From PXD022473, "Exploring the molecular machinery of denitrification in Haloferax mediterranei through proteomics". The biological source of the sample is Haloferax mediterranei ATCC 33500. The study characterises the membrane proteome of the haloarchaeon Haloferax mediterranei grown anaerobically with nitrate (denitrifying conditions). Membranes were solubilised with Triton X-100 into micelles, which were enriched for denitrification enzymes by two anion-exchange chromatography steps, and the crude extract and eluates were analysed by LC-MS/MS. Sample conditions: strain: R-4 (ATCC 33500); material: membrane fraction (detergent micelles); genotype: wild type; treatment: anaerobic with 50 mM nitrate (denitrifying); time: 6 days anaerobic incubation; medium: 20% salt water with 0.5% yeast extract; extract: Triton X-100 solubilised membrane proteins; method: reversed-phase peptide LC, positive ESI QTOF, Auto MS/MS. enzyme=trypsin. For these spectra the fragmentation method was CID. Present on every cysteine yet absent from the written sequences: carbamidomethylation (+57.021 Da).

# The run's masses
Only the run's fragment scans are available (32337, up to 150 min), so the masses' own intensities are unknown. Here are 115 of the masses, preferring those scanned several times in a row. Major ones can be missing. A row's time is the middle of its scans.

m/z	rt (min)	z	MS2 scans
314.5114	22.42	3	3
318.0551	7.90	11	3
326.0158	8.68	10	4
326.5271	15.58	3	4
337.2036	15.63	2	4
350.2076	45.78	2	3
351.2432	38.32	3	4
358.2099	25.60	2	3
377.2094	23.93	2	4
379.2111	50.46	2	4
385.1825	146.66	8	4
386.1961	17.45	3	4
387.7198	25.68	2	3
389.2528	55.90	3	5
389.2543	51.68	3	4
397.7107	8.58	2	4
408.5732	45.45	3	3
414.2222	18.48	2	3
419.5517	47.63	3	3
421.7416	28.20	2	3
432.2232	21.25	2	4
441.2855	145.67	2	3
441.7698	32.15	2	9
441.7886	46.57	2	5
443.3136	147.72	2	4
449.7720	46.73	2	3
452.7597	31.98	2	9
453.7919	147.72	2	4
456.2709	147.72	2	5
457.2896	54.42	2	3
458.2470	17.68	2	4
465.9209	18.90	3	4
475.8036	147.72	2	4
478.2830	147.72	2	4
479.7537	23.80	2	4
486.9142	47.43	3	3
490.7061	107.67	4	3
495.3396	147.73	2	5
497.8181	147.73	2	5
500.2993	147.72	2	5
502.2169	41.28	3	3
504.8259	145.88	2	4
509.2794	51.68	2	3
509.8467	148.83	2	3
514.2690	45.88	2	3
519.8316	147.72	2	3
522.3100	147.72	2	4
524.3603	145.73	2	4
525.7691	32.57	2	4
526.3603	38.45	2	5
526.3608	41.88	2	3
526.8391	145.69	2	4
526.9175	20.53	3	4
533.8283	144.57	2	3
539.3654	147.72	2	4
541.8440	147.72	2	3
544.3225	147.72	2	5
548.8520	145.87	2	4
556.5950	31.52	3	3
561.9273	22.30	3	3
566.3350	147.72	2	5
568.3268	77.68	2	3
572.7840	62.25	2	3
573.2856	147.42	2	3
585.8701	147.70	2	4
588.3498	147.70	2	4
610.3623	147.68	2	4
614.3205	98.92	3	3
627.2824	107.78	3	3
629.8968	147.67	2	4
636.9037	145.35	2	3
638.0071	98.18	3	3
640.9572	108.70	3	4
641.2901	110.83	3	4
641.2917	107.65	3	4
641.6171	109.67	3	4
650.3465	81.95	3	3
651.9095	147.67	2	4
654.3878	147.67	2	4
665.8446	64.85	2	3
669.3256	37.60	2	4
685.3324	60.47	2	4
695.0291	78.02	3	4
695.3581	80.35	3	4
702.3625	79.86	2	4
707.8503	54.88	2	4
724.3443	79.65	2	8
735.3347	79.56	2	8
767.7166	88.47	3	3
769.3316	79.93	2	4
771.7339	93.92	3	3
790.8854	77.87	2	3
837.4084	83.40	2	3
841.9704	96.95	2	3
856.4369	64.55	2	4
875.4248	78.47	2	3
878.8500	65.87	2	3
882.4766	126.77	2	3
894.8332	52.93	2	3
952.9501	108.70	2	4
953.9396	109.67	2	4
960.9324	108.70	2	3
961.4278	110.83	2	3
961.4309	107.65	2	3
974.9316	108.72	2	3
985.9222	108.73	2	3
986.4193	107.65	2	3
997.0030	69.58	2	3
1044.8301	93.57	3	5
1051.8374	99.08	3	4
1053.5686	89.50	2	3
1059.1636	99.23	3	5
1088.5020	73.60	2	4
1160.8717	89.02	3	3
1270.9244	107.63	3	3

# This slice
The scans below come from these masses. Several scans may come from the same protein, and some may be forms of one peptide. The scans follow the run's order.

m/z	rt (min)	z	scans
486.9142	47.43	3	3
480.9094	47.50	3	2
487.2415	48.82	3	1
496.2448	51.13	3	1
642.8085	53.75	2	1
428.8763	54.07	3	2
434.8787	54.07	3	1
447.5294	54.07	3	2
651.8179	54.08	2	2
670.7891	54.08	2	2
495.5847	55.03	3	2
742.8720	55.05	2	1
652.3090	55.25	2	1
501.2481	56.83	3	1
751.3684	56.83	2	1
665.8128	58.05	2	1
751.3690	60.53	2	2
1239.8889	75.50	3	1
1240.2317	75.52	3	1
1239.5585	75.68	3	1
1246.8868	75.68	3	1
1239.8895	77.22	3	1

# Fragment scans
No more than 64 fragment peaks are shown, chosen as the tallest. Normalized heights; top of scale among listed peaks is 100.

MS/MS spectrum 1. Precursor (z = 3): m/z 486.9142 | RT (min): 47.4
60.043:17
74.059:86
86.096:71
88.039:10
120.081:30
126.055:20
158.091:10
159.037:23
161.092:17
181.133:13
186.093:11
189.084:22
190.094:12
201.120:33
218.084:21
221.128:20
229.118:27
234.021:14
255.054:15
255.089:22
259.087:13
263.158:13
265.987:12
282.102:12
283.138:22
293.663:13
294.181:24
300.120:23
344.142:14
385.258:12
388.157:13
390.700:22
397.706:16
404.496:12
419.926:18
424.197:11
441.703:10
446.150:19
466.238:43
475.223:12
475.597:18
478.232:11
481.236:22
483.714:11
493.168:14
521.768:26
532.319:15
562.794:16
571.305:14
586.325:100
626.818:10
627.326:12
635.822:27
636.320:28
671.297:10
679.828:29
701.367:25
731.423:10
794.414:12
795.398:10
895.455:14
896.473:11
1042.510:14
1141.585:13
Candidates:
1) TSEVFTFDTQKR 99%
Peak labels: {"74.059": "a1", "88.039": "imm. D", "120.081": "imm. F", "158.091": "y1-NH3", "161.092": "a2", "189.084": "b2", "300.120": "b3-H2O", "397.706": "y6++", "481.236": "prec-NH3+++", "521.768": "y8++", "532.319": "y4", "562.794": "y9-NH3++", "571.305": "y9++", "626.818": "y10-H2O++", "627.326": "y10-H2O++ M+1", "635.822": "y10++", "636.320": "y10++ M+1", "794.414": "y6", "895.455": "y7", "1042.510": "y8", "1141.585": "y9"}

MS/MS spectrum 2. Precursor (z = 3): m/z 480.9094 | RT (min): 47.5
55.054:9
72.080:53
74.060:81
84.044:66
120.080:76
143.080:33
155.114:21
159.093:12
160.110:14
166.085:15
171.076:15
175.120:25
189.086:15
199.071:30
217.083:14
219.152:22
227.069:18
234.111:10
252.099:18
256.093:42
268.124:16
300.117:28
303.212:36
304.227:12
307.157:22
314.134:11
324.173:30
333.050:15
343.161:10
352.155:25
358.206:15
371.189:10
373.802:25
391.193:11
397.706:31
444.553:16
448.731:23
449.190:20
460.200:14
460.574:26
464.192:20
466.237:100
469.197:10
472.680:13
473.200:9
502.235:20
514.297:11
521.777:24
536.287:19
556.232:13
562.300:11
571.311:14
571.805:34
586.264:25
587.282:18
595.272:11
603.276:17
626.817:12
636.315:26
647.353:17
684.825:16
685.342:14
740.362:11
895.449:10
Candidates:
1) TSE(-18.01)VFTFDTQKR 40%
2) TSEVFT(-18.01)FDTQKR 35%
3) another sequence or form 25%
Localization is not certain.
Peak labels under the best match: {"72.080": "imm. V", "74.060": "a1", "84.044": "imm. Q-NH3", "120.080": "imm. F", "171.076": "b2-H2O", "175.120": "y1", "189.086": "b2", "300.117": "b3", "303.212": "y2", "324.173": "y5++", "358.206": "internal TQK", "397.706": "y6++", "521.777": "y8++", "562.300": "y9-H2O++", "571.311": "y9++", "626.817": "y10++", "647.353": "y5", "895.449": "y7"}

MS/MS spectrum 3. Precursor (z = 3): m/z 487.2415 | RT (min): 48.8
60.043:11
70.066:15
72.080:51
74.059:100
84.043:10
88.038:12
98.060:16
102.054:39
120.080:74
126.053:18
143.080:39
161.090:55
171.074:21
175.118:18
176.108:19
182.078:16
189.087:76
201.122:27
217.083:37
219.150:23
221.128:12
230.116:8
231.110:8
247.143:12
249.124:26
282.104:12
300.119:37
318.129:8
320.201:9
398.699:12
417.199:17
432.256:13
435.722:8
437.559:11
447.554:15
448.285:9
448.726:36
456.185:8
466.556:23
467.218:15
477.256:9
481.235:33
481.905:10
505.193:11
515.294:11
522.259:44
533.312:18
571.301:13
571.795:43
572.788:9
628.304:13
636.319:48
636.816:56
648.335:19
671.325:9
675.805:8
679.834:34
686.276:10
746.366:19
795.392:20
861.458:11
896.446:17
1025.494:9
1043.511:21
Relative to scan 1, this peptide measures about 0.98 Da heavier. Shared peaks include that scan's b2. Moved by the same mass, divided by the ion's charge: scan 1's y4 to 533.312, y6 to 795.392, y7 to 896.446, y8 to 1043.511, y8++ to 522.259.
Candidates:
1) TSEVFTFDTQ(+0.98)KR 99%
Peak labels: {"72.080": "imm. V", "74.059": "a1", "88.038": "imm. D", "102.054": "imm. E", "120.080": "imm. F", "161.090": "a2", "171.074": "b2-H2O", "175.118": "y1", "189.087": "b2", "217.083": "internal SE", "219.150": "internal VF-CO", "221.128": "internal FT-CO", "247.143": "internal VF", "249.124": "internal FT", "300.119": "b3-H2O", "318.129": "b3", "417.199": "b4", "432.256": "y3", "448.726": "y7++", "481.235": "prec-H2O+++", "515.294": "y4-H2O", "522.259": "y8++", "533.312": "y4", "571.795": "y9++", "636.319": "y10++", "636.816": "y10++ M+1", "648.335": "y5", "671.325": "y11-NH3++", "679.834": "y11++", "795.392": "y6", "896.446": "y7", "1025.494": "y8-H2O", "1043.511": "y8"}

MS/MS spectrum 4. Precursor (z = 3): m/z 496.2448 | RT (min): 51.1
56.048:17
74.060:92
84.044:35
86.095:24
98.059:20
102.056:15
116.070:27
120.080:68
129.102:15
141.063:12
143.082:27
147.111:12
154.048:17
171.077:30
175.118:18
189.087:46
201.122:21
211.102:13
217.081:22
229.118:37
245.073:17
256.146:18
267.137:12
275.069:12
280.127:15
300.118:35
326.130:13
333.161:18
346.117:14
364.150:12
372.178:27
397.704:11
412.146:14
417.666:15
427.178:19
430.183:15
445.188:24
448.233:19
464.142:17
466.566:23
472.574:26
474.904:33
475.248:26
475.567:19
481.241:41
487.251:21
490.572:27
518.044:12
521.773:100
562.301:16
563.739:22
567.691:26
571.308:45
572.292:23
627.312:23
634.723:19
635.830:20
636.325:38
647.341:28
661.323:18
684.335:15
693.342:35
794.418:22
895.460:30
Relative to scan 1, the neutral mass is about 27.99 Da heavier. Shared peaks include scan 1's y6, y6++, y7, y8++, y9++ and y10++. Moved by the same mass: scan 1's b2 to 217.081.
Candidates:
1) TS(+27.99)EVFTFDTQKR 70%
2) (+27.99)-TSEVFTFDTQKR 10%
3) T(+27.99)SEVFTFDTQKR 5%
Localization is not certain.
Peak labels under the best match: {"74.060": "a1", "84.044": "imm. E-H2O", "120.080": "imm. F", "175.118": "y1", "189.087": "a2", "201.122": "internal EV-CO", "217.081": "b2", "229.118": "internal EV", "364.150": "internal TFD", "397.704": "y6++", "427.178": "b4-H2O", "445.188": "b4", "448.233": "y7++", "490.572": "prec-NH3+++", "521.773": "y8++", "562.301": "y9-H2O++", "571.308": "y9++", "627.312": "y10-NH3++", "635.830": "y10++", "647.341": "y5", "684.335": "y11-H2O++", "693.342": "y11++", "794.418": "y6", "895.460": "y7"}

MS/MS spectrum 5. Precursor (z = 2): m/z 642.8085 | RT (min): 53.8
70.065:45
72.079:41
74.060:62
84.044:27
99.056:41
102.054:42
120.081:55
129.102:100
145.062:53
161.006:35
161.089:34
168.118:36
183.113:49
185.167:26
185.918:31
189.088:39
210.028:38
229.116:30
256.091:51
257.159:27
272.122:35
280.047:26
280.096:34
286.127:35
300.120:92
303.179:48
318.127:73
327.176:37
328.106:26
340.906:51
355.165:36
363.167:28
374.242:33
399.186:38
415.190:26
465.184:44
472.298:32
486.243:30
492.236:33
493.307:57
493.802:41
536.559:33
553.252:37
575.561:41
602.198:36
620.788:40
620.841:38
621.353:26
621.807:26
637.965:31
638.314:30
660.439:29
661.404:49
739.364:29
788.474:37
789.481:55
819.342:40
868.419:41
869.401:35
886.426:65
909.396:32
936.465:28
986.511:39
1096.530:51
Candidates:
1) TSE(-18.01)VFTFDTQK 45%
2) TSEVFT(-18.01)FDTQK 15%
3) another sequence or form 40%
Localization is not certain.
Peak labels under the best match: {"72.079": "imm. V", "74.060": "a1", "84.044": "imm. Q-NH3", "120.081": "imm. F", "129.102": "y1-H2O", "161.089": "a2", "189.088": "b2", "257.159": "y2-H2O", "272.122": "a3", "300.120": "b3", "399.186": "b4", "638.314": "y5", "739.364": "y6", "868.419": "y7-H2O", "869.401": "y7-NH3", "886.426": "y7", "909.396": "b8", "1096.530": "y9"}

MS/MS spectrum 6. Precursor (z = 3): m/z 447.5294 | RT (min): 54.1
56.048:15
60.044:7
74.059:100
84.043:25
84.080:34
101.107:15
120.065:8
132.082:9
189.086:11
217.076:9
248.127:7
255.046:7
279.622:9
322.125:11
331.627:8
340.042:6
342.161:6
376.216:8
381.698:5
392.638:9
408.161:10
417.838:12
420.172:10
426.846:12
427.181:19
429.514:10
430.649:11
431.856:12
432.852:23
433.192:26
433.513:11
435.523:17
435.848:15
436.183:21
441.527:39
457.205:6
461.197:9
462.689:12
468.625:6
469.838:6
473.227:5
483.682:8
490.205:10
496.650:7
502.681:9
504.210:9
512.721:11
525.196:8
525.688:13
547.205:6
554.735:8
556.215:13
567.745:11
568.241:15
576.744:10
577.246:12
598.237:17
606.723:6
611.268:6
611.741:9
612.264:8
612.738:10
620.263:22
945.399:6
Against scan 1, the neutral mass is about 118.15 Da lighter. Recurring here: scan 1's b2. Moved by the same mass, divided by the ion's charge: that scan's y8++ to 462.689 (y7++ here), y10++ to 576.744 (y9++ here).
Candidates:
1) TSEVFTFDTQK with a calcium ion in place of two protons (+37.947 Da); the site is not settled 85%
2) another sequence or form 15%
Peak labels: {"60.044": "imm. S", "74.059": "y1++", "84.043": "imm. E-H2O", "84.080": "imm. K-NH3", "101.107": "imm. K", "189.086": "b2", "376.216": "y3", "462.689": "y7++", "576.744": "y9++", "577.246": "y9++ M+1", "611.741": "y10-NH3++", "620.263": "y10++"}

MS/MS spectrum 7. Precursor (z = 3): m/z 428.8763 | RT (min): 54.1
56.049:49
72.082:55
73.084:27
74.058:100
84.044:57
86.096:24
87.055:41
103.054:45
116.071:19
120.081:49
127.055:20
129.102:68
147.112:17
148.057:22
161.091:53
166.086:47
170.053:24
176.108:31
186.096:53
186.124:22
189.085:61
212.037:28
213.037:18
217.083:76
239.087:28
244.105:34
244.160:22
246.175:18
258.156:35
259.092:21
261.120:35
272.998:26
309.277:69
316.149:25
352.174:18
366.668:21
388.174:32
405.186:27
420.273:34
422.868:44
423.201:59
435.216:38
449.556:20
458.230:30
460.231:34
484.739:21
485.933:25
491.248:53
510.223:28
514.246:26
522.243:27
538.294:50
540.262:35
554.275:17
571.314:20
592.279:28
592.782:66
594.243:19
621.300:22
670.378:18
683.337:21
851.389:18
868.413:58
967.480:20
Compared with scan 6, this peptide measures about 55.96 Da lighter. Shared peaks include scan 6's b2 and y1++. Moved by the same mass, divided by the ion's charge: scan 6's y10++ to 592.279.
Candidates:
1) TSEVFT(-18.01)FDTQK 75%
2) another sequence or form 25%
Peak labels: {"72.082": "imm. V", "74.058": "y1++", "84.044": "imm. E-H2O", "120.081": "imm. F", "129.102": "y1-H2O", "147.112": "y1", "161.091": "a2", "189.085": "b2", "316.149": "internal SEV", "352.174": "y6-H2O++", "422.868": "prec-H2O+++", "423.201": "prec-NH3+++", "491.248": "y4", "592.279": "y10++", "851.389": "y7-NH3", "868.413": "y7", "967.480": "y8"}

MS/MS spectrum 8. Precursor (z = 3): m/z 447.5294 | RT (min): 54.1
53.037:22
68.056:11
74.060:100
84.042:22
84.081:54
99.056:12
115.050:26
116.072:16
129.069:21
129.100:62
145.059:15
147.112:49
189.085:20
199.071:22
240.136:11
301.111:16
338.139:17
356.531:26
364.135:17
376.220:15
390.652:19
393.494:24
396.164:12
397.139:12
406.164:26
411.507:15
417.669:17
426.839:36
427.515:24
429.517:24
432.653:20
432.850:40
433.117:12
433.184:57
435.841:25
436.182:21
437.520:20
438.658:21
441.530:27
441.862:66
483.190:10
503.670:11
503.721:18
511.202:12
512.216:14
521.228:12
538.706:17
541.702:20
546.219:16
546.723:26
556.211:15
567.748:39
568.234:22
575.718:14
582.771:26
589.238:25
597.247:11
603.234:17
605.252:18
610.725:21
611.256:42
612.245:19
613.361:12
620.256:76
Candidates: none found

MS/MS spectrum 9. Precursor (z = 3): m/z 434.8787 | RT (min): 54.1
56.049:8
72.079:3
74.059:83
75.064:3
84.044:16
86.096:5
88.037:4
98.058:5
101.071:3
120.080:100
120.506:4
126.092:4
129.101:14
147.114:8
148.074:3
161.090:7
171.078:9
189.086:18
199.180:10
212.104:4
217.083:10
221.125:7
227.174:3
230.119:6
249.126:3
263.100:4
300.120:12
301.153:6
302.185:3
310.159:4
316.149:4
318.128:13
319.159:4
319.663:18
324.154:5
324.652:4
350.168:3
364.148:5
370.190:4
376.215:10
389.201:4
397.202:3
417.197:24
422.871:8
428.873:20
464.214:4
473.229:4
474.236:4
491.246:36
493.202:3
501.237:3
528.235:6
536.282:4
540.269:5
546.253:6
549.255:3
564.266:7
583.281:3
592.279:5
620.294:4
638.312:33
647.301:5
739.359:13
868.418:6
Against scan 6, the neutral mass is about 37.95 Da lighter. Shared peaks include scan 6's b2, y1++ and y3.
Candidates:
1) TSEVFTFDTQK 99%
Peak labels: {"72.079": "imm. V", "74.059": "y1++", "84.044": "imm. E-H2O", "101.071": "imm. Q", "120.080": "imm. F", "129.101": "y1-H2O", "147.114": "y1", "161.090": "a2", "171.078": "b2-H2O", "189.086": "b2", "217.083": "internal SE", "263.100": "internal FD", "300.120": "b3-H2O", "316.149": "internal SEV", "318.128": "b3", "319.663": "y5++", "364.148": "internal TFD", "370.190": "y6++", "376.215": "y3", "389.201": "a4", "417.197": "b4", "428.873": "prec-H2O+++", "473.229": "y4-H2O", "491.246": "y4", "546.253": "b5-H2O", "549.255": "y9-NH3++", "564.266": "b5", "592.279": "y10-H2O++", "620.294": "y5-H2O", "638.312": "y5", "647.301": "b6-H2O", "739.359": "y6", "868.418": "y7-H2O"}

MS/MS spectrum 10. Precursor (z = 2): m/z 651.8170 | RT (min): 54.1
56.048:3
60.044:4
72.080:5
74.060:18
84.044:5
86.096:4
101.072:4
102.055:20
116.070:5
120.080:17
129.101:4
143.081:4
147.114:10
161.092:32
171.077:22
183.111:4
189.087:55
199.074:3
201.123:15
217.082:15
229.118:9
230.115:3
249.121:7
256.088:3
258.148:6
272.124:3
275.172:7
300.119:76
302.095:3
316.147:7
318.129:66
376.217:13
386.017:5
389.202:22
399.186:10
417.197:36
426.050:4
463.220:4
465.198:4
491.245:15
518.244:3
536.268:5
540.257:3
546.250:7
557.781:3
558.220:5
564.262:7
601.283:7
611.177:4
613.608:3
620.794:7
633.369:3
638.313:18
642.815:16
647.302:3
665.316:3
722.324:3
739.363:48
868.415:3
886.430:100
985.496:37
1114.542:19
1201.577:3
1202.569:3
The same neutral mass as scan 9, in a different charge state and at about the same time. The peaks in common include that scan's b3, b4, b5, y1, y3, y4, y5 and y6.
Candidates:
1) TSEVFTFDTQK 99%
Peak labels: {"60.044": "imm. S", "72.080": "imm. V", "74.060": "a1", "84.044": "imm. E-H2O", "101.072": "imm. Q", "102.055": "imm. E", "120.080": "imm. F", "129.101": "y1-H2O", "147.114": "y1", "161.092": "a2", "171.077": "b2-H2O", "189.087": "b2", "201.123": "internal EV-CO", "217.082": "internal SE", "229.118": "internal EV", "230.115": "internal TQ", "249.121": "internal FT", "258.148": "y2-NH3", "275.172": "y2", "300.119": "b3-H2O", "316.147": "internal SEV", "318.129": "b3", "376.217": "y3", "389.202": "a4", "399.186": "b4-H2O", "417.197": "b4", "463.220": "internal SEVF", "465.198": "internal TFDT", "491.245": "y4", "536.268": "a5", "546.250": "b5-H2O", "557.781": "y9++", "564.262": "b5", "601.283": "y10++", "638.313": "y5", "642.815": "prec-H2O++", "647.302": "b6-H2O", "665.316": "b6", "739.363": "y6", "868.415": "y7-H2O", "886.430": "y7", "985.496": "y8", "1114.542": "y9", "1201.577": "y10"}

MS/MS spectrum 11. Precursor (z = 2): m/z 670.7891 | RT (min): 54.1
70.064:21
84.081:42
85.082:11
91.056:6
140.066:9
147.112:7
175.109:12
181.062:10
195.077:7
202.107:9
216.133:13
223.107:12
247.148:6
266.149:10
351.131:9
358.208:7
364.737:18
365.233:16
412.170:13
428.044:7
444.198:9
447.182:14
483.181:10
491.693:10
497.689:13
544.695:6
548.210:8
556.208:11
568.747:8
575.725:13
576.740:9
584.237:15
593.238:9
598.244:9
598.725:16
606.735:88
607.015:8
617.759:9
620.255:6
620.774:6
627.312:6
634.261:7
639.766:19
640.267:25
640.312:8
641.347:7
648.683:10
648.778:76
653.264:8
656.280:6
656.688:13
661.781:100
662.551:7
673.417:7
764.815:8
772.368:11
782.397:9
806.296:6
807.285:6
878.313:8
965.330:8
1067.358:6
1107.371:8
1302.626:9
Candidates: no confident match

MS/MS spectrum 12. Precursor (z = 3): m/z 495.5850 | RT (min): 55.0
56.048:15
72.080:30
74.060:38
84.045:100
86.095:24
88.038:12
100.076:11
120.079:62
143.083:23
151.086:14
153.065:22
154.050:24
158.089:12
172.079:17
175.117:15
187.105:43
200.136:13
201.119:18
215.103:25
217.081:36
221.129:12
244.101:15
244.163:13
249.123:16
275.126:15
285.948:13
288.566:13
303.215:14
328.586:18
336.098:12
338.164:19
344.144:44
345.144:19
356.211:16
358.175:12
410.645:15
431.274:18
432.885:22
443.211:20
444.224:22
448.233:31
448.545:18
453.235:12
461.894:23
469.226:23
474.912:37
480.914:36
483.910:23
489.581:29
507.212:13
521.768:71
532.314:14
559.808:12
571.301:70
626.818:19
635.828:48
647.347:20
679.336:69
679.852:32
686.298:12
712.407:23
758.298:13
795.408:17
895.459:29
Against scan 1, the neutral mass is about 26.01 Da heavier. Shared peaks include scan 1's y4, y7, y8++, y9++ and y10++. Moved by the same mass: that scan's b2 to 215.103.
Candidates:
1) (+26.02)-TSEVFTFDTQKR 85%
2) another sequence or form 15%
Peak labels: {"72.080": "imm. V", "74.060": "imm. T", "84.045": "imm. E-H2O", "88.038": "imm. D", "100.076": "a1", "120.079": "imm. F", "158.089": "y1-NH3", "175.117": "y1", "187.105": "a2", "215.103": "b2", "217.081": "internal SE", "221.129": "internal FT-CO", "249.123": "internal FT", "303.215": "y2", "344.144": "b3", "431.274": "y3", "443.211": "b4", "448.233": "y7++", "489.581": "prec-H2O+++", "521.768": "y8++", "532.314": "y4", "571.301": "y9++", "626.818": "y10-H2O++", "635.828": "y10++", "647.347": "y5", "679.336": "y11++", "895.459": "y7"}

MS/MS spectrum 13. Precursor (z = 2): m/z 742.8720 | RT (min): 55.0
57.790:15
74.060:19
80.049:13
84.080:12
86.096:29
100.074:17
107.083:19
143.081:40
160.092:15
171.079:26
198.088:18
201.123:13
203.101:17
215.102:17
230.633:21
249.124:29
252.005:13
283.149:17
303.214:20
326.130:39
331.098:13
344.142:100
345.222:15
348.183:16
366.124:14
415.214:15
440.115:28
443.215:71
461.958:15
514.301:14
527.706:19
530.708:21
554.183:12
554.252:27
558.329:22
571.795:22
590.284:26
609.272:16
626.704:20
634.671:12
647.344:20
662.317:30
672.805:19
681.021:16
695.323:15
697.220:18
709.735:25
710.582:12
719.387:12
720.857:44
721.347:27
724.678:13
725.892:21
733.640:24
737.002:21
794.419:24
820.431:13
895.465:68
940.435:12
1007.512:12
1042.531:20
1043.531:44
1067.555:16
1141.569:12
The same neutral mass as scan 12, in a different charge state and at about the same time. The peaks in common include scan 12's b2, b3, b4, y2, y5 and y7.
Candidates:
1) (+26.02)-TSEVFTFDTQKR 90%
Peak labels: {"74.060": "imm. T", "84.080": "imm. K-NH3", "100.074": "a1", "215.102": "b2", "303.214": "y2", "326.130": "b3-H2O", "344.142": "b3", "443.215": "b4", "590.284": "b5", "647.344": "y5", "794.419": "y6", "895.465": "y7", "1042.531": "y8"}

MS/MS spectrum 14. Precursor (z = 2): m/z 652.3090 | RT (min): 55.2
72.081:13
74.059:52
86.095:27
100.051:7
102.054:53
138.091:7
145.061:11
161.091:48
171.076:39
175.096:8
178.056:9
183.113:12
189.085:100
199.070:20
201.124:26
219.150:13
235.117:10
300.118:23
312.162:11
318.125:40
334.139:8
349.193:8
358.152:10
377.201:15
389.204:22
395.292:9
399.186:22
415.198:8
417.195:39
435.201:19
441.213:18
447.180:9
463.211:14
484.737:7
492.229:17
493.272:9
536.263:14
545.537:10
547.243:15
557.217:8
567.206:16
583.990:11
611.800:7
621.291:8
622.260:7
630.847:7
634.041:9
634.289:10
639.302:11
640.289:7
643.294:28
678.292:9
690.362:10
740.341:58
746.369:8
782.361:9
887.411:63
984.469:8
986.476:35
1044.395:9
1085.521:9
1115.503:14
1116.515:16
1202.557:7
Compared with scan 10, this peptide measures about 0.98 Da heavier. Recurring here: scan 10's b2, b3 and b4. Moved by the same mass: scan 10's y3 to 377.201, y4 to 492.229, y5 to 639.302, y6 to 740.341, y7 to 887.411.
Candidates:
1) TSEVFTFDTQ(+0.98)K 98%
Peak labels: {"72.081": "imm. V", "74.059": "a1", "102.054": "imm. E", "161.091": "a2", "171.076": "b2-H2O", "189.085": "b2", "300.118": "b3-H2O", "318.125": "b3", "377.201": "y3", "399.186": "b4-H2O", "417.195": "b4", "435.201": "y7-H2O++", "484.737": "y8-H2O++", "492.229": "y4", "621.291": "y5-H2O", "622.260": "y5-NH3", "639.302": "y5", "643.294": "prec-H2O++", "740.341": "y6", "887.411": "y7", "986.476": "y8", "1115.503": "y9", "1116.515": "y9 M+1", "1202.557": "y10"}

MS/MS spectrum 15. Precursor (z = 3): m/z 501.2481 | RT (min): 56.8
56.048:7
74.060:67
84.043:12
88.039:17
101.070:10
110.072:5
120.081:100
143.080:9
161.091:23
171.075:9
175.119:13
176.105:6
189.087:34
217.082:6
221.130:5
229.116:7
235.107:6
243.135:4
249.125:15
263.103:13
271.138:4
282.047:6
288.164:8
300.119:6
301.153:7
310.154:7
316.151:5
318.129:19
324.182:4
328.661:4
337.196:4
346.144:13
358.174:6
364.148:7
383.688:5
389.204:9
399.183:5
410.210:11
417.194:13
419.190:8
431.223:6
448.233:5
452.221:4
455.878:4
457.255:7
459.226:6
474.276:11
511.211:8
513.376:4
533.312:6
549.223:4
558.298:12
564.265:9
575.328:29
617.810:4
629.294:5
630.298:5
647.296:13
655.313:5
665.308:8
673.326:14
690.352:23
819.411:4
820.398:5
Compared with scan 3, the neutral mass is about 42.02 Da heavier. Shared peaks include that scan's b2, b3, b4 and y1. Shifted by that mass: that scan's y3 to 474.276, y4 to 575.328, y5 to 690.352.
Candidates:
1) TSEVFTFDTQK(+43.01)R 90%
Peak labels: {"74.060": "a1", "84.043": "imm. E-H2O", "88.039": "imm. D", "101.070": "imm. Q", "120.081": "imm. F", "161.091": "a2", "171.075": "b2-H2O", "175.119": "y1", "189.087": "b2", "217.082": "internal SE", "221.130": "internal FT-CO", "229.116": "internal EV", "235.107": "internal FD-CO", "249.125": "internal FT", "263.103": "internal FD", "288.164": "y4++", "300.119": "b3-H2O", "316.151": "internal SEV", "318.129": "b3", "364.148": "internal TFD", "389.204": "a4", "399.183": "b4-H2O", "410.210": "y6-H2O++", "417.194": "b4", "457.255": "y3-NH3", "474.276": "y3", "558.298": "y4-NH3", "564.265": "b5", "575.328": "y4", "647.296": "b6-H2O", "655.313": "b11-H2O++", "665.308": "b6", "673.326": "y5-NH3", "690.352": "y5", "819.411": "y6-H2O", "820.398": "y6-NH3"}

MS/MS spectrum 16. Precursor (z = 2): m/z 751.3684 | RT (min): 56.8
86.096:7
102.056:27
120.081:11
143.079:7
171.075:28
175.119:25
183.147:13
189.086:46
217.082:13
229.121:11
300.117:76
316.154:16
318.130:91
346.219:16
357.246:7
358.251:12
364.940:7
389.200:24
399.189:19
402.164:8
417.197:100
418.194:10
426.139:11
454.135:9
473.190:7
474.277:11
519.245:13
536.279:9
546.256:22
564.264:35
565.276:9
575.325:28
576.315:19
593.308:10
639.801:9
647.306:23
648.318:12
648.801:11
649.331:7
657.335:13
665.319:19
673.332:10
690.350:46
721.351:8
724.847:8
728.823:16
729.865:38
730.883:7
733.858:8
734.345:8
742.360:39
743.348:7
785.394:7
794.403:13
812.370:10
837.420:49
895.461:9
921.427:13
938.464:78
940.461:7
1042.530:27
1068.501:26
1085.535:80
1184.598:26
The same neutral mass as scan 15, in a different charge state and at about the same time. The peaks in common include that scan's b3, b4, b5, b6, y1, y3, y4 and y5.
Candidates:
1) TSEVFTFDTQK(+43.01)R 90%
Peak labels: {"102.056": "imm. E", "120.081": "imm. F", "171.075": "b2-H2O", "175.119": "y1", "189.086": "b2", "217.082": "internal SE", "300.117": "b3-H2O", "318.130": "b3", "346.219": "y2", "389.200": "a4", "399.189": "b4-H2O", "417.197": "b4", "474.277": "y3", "546.256": "b5-H2O", "564.264": "b5", "575.325": "y4", "647.306": "b6-H2O", "648.318": "y10-H2O++", "657.335": "y10++", "665.319": "b6", "673.332": "y5-NH3", "690.350": "y5", "742.360": "prec-H2O++", "812.370": "b7", "837.420": "y6", "938.464": "y7", "1068.501": "y8-NH3", "1085.535": "y8", "1184.598": "y9"}

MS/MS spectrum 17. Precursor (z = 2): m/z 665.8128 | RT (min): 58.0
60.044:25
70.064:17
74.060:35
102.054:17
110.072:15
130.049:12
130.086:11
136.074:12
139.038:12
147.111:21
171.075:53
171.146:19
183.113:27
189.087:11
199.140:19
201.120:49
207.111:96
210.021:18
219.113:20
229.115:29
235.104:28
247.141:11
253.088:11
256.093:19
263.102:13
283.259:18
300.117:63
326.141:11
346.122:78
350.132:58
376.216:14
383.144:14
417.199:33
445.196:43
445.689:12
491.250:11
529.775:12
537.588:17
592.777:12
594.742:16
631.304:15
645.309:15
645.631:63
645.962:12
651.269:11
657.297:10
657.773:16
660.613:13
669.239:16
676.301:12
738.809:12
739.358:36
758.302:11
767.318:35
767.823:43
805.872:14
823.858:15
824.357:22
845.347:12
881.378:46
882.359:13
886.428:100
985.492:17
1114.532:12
Relative to scan 10, the neutral mass is about 27.99 Da heavier. The peaks in common include that scan's y1, y3, y4, y6, y7, y8 and y9. Shifted by that mass: scan 10's b3 to 346.122, b4 to 445.196.
Candidates:
1) (+27.99)-TSEVFTFDTQK 80%
2) TS(+27.99)EVFTFDTQK 5%
3) another sequence or form 15%
Localization is not certain.
Peak labels under the best match: {"60.044": "imm. S", "74.060": "imm. T", "102.054": "a1", "130.049": "b1", "130.086": "y1-NH3", "147.111": "y1", "189.087": "a2", "346.122": "b3", "376.216": "y3", "445.196": "b4", "491.250": "y4", "592.777": "y10-NH3++", "657.297": "prec-NH3++", "739.358": "y6", "886.428": "y7", "985.492": "y8", "1114.532": "y9"}

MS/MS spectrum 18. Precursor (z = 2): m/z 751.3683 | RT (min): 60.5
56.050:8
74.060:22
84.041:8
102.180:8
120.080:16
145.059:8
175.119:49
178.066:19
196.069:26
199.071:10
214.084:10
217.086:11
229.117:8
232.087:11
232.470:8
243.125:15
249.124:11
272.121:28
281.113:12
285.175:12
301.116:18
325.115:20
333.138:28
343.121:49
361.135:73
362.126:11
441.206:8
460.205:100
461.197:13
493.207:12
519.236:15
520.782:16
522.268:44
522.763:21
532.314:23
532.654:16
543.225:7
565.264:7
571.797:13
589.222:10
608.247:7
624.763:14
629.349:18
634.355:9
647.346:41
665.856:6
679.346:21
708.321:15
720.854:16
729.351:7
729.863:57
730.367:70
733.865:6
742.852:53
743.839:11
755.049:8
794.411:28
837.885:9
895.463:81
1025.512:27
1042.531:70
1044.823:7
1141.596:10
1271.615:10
Compared with scan 1, the neutral mass is about 43.00 Da heavier. Recurring here: that scan's y4, y6, y7, y8 and y9.
Candidates:
1) (+43.01)-TSEVFTFDTQKR 90%
Peak labels: {"74.060": "imm. T", "120.080": "imm. F", "145.059": "b1", "175.119": "y1", "214.084": "b2-H2O", "229.117": "internal EV", "249.124": "internal FT", "333.138": "a3", "343.121": "b3-H2O", "361.135": "b3", "460.205": "b4", "532.314": "y4", "647.346": "y5", "679.346": "y11++", "708.321": "b6", "742.852": "prec-NH3++", "794.411": "y6", "895.463": "y7", "1025.512": "y8-NH3", "1042.531": "y8", "1141.596": "y9"}

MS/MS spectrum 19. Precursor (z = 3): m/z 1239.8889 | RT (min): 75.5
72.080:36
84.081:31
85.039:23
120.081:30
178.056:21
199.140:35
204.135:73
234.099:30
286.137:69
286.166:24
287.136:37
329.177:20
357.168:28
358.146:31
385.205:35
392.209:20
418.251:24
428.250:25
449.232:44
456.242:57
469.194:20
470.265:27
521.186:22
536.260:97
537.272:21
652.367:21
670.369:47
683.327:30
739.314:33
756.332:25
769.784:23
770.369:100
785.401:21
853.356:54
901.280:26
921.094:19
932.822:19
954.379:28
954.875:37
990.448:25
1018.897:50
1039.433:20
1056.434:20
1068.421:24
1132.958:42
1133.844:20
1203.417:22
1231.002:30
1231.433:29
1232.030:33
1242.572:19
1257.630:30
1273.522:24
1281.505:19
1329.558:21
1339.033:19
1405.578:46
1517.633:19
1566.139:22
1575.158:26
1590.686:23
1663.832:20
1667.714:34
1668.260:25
Candidates:
1) GEVVALTN(+0.98)GSLNTPVEVESDDGQGDNEGYSFSGSTGK 95%
2) GEVVALTNGSLN(+0.98)TPVEVESDDGQGDNEGYSFSGSTGK 5%
Localization is not certain.
Peak labels under the best match: {"72.080": "imm. V", "84.081": "imm. K-NH3", "120.081": "imm. F", "204.135": "y2", "286.137": "b3", "329.177": "internal LNT", "385.205": "b4", "392.209": "y4", "428.250": "a5", "449.232": "y5", "456.242": "b5", "536.260": "y6", "652.367": "b7-H2O", "670.369": "b7", "683.327": "y7", "770.369": "y8", "785.401": "b8", "853.356": "y17++", "954.379": "y19++", "954.875": "y19++ M+1", "990.448": "y10", "1018.897": "y20++", "1068.421": "y21++", "1132.958": "y22++", "1231.002": "y24++", "1257.630": "b13", "1329.558": "y26-H2O++", "1405.578": "y14", "1566.139": "y31-H2O++", "1575.158": "y31++", "1590.686": "y16", "1663.832": "b17-H2O"}

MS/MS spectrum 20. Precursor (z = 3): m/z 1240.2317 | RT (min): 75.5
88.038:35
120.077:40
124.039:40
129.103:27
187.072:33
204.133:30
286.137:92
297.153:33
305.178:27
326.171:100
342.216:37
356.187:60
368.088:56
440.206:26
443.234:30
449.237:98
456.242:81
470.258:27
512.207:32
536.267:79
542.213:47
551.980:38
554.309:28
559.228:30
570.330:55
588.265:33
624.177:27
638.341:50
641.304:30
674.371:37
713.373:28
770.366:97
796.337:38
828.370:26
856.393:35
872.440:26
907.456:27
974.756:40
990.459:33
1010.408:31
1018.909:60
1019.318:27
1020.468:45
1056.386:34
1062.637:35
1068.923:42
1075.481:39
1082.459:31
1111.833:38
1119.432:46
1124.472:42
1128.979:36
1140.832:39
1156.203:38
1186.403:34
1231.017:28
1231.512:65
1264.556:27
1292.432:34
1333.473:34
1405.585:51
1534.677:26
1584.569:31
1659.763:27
Candidates:
1) GEVVALTNGSLNTPVEVESDDGQGDNEGYSFSGSTGK as its M+2 isotope 70%
2) GEVVALTN(+0.98)GSLNTPVEVESDDGQGDNEGYSFSGSTGK as its M+1 isotope 15%
3) another sequence or form 15%
The extra dalton could be deamidation or an isotope peak.
Peak labels under the best match: {"88.038": "imm. D", "129.103": "y1-H2O", "187.072": "b2", "204.133": "y2", "286.137": "b3", "305.178": "y3", "326.171": "internal PVE", "449.237": "y5", "456.242": "b5", "536.267": "y6", "770.366": "y8", "990.459": "y10", "1010.408": "y20-NH3++", "1018.909": "y20++", "1231.017": "y24++", "1231.512": "y24++ M+1", "1405.585": "y14"}

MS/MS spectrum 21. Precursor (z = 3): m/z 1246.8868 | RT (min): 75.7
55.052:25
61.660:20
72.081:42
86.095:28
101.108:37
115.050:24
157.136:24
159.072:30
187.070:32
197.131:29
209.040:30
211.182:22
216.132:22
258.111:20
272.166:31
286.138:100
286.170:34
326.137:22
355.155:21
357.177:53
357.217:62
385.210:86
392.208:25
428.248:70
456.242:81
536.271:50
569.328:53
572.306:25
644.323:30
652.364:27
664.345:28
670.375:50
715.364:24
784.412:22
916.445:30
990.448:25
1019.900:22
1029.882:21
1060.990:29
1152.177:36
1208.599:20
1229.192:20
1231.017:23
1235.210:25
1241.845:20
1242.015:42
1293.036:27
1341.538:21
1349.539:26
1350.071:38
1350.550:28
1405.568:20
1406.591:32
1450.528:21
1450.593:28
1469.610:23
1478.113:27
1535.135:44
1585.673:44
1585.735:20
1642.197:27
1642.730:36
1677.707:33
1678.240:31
Candidates:
1) GEVVALTNGSLNTPVEVESDDGQGDNEGYSFSGSTGK plus a sodium ion in place of a proton (+21.982 Da), site not determined 40%
2) another sequence or form 60%
Peak labels: {"72.081": "imm. V", "86.095": "imm. L/I", "159.072": "a2", "187.070": "b2", "286.138": "b3", "385.210": "b4", "392.208": "y4", "428.248": "a5", "456.242": "b5", "536.271": "y6", "569.328": "b6", "652.364": "b7-H2O", "670.375": "b7", "784.412": "b8", "990.448": "y10", "1029.882": "y20++", "1242.015": "y24++", "1349.539": "y26++", "1405.568": "y14", "1469.610": "y29-NH3++", "1478.113": "y29++", "1535.135": "y30++", "1585.673": "y31++", "1642.197": "y32++", "1677.707": "y33++"}

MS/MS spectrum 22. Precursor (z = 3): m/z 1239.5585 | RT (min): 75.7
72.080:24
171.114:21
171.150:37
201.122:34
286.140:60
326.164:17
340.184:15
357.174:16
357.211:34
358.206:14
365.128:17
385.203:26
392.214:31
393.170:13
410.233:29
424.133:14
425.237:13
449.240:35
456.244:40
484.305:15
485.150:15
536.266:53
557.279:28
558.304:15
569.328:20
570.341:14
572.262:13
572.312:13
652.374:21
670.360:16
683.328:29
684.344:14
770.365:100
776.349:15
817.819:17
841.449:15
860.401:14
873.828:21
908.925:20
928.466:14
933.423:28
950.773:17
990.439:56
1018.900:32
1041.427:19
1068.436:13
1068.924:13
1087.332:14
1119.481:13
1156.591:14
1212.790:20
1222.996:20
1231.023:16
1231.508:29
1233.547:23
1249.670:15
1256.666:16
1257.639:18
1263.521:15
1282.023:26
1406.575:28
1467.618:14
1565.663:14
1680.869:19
Compared with scan 19, the neutral mass is about 0.99 Da lighter. Recurring here: that scan's y5, y6, y7, y8, y10, y20++, y21++ and y24++. Shifted by that mass: that scan's b13 to 1256.666.
Candidates:
1) GEVVALTNGSLNTPVEVESDDGQGDNEGYSFSGSTGK 99%
Peak labels: {"72.080": "imm. V", "171.114": "internal VA", "201.122": "internal SL", "286.140": "b3", "357.211": "a4", "385.203": "b4", "392.214": "y4", "425.237": "internal PVEV", "449.240": "y5", "456.244": "b5", "536.266": "y6", "569.328": "b6", "652.374": "b7-H2O", "683.328": "y7", "770.365": "y8", "841.449": "b9", "928.466": "b10", "933.423": "y9", "990.439": "y10", "1018.900": "y20++", "1068.436": "y21++", "1119.481": "y11", "1231.023": "y24++", "1233.547": "y12", "1256.666": "b13", "1565.663": "y31-H2O++", "1680.869": "b17"}

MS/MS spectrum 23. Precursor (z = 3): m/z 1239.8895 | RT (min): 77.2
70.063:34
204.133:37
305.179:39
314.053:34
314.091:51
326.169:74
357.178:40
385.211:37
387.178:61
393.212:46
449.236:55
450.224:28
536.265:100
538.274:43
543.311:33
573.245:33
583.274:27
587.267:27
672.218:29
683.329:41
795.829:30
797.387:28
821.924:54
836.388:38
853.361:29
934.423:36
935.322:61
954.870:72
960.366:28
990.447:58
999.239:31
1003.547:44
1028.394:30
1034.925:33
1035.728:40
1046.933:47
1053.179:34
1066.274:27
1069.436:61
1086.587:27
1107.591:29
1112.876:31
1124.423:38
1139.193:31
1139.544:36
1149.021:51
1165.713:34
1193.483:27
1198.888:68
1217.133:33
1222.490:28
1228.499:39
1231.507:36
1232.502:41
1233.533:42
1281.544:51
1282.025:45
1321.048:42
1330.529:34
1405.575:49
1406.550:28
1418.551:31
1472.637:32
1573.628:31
Candidates:
1) GEVVALTNGSLNTPVEVESDDGQ(+0.98)GDNEGYSFSGSTGK 20%
2) GEVVALTN(+0.98)GSLNTPVEVESDDGQGDNEGYSFSGSTGK 15%
3) another sequence or form 65%
Localization is not certain.
Peak labels under the best match: {"70.063": "imm. P", "204.133": "y2", "305.179": "y3", "326.169": "internal PVE", "385.211": "b4", "449.236": "y5", "536.265": "y6", "683.329": "y7", "954.870": "y19++", "990.447": "y10", "1124.423": "y22-H2O++", "1222.490": "y24-H2O++", "1231.507": "y24++", "1233.533": "y12", "1282.025": "y25++", "1330.529": "y13-H2O", "1405.575": "y14", "1573.628": "y16-H2O"}

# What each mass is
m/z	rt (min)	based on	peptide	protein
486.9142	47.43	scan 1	TSEVFTFDTQKR	PGF-CTERM sorting domain-containing protein (I3R7D4)
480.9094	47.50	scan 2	TSE(-18.01)VFTFDTQKR (only a guess)	PGF-CTERM sorting domain-containing protein (I3R7D4), if the peptide is right
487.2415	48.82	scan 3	TSEVFTFDTQ(+0.98)KR	PGF-CTERM sorting domain-containing protein (I3R7D4)
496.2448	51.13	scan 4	TS(+27.99)EVFTFDTQKR (site uncertain)	PGF-CTERM sorting domain-containing protein (I3R7D4)
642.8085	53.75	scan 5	TSE(-18.01)VFTFDTQK (only a guess)	PGF-CTERM sorting domain-containing protein (I3R7D4), if the peptide is right
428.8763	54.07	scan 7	TSEVFT(-18.01)FDTQK (uncertain)	PGF-CTERM sorting domain-containing protein (I3R7D4), if the peptide is right
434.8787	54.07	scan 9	TSEVFTFDTQK	PGF-CTERM sorting domain-containing protein (I3R7D4)
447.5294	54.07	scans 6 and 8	TSEVFTFDTQK with a calcium ion in place of two protons (+37.947 Da) (unlocalised)	PGF-CTERM sorting domain-containing protein (I3R7D4)
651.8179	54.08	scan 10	TSEVFTFDTQK	PGF-CTERM sorting domain-containing protein (I3R7D4)
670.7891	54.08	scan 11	unlabelled	-
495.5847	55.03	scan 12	(+26.02)-TSEVFTFDTQKR	PGF-CTERM sorting domain-containing protein (I3R7D4)
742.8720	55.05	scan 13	(+26.02)-TSEVFTFDTQKR	PGF-CTERM sorting domain-containing protein (I3R7D4)
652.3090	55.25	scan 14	TSEVFTFDTQ(+0.98)K	PGF-CTERM sorting domain-containing protein (I3R7D4)
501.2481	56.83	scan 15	TSEVFTFDTQK(+43.01)R	PGF-CTERM sorting domain-containing protein (I3R7D4)
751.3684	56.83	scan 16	TSEVFTFDTQK(+43.01)R	PGF-CTERM sorting domain-containing protein (I3R7D4)
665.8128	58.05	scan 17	(+27.99)-TSEVFTFDTQK (site uncertain)	PGF-CTERM sorting domain-containing protein (I3R7D4)
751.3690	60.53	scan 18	(+43.01)-TSEVFTFDTQKR	PGF-CTERM sorting domain-containing protein (I3R7D4)
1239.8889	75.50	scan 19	GEVVALTN(+0.98)GSLNTPVEVESDDGQGDNEGYSFSGSTGK (site uncertain)	PGF-CTERM sorting domain-containing protein (I3R7D4)
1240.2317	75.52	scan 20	GEVVALTNGSLNTPVEVESDDGQGDNEGYSFSGSTGK as its M+2 isotope (uncertain)	PGF-CTERM sorting domain-containing protein (I3R7D4)
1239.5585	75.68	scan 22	GEVVALTNGSLNTPVEVESDDGQGDNEGYSFSGSTGK	PGF-CTERM sorting domain-containing protein (I3R7D4)
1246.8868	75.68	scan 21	GEVVALTNGSLNTPVEVESDDGQGDNEGYSFSGSTGK plus a sodium ion in place of a proton (+21.982 Da), site not determined (only a guess)	PGF-CTERM sorting domain-containing protein (I3R7D4), if the peptide is right
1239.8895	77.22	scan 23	GEVVALTNGSLNTPVEVESDDGQ(+0.98)GDNEGYSFSGSTGK (only a guess)	PGF-CTERM sorting domain-containing protein (I3R7D4), if the peptide is right

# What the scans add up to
- Scans 1, 3, 4, 6, 9, 10, 12, 13, 14, 15, 16, 17, 18, 19, 20 and 22: 3 peptides of PGF-CTERM sorting domain-containing protein (HFX_2459, I3R7D4). These scans cover residues 252-300 of its 904 residues. Scans 2, 5, 7, 21 and 23 may belong here too.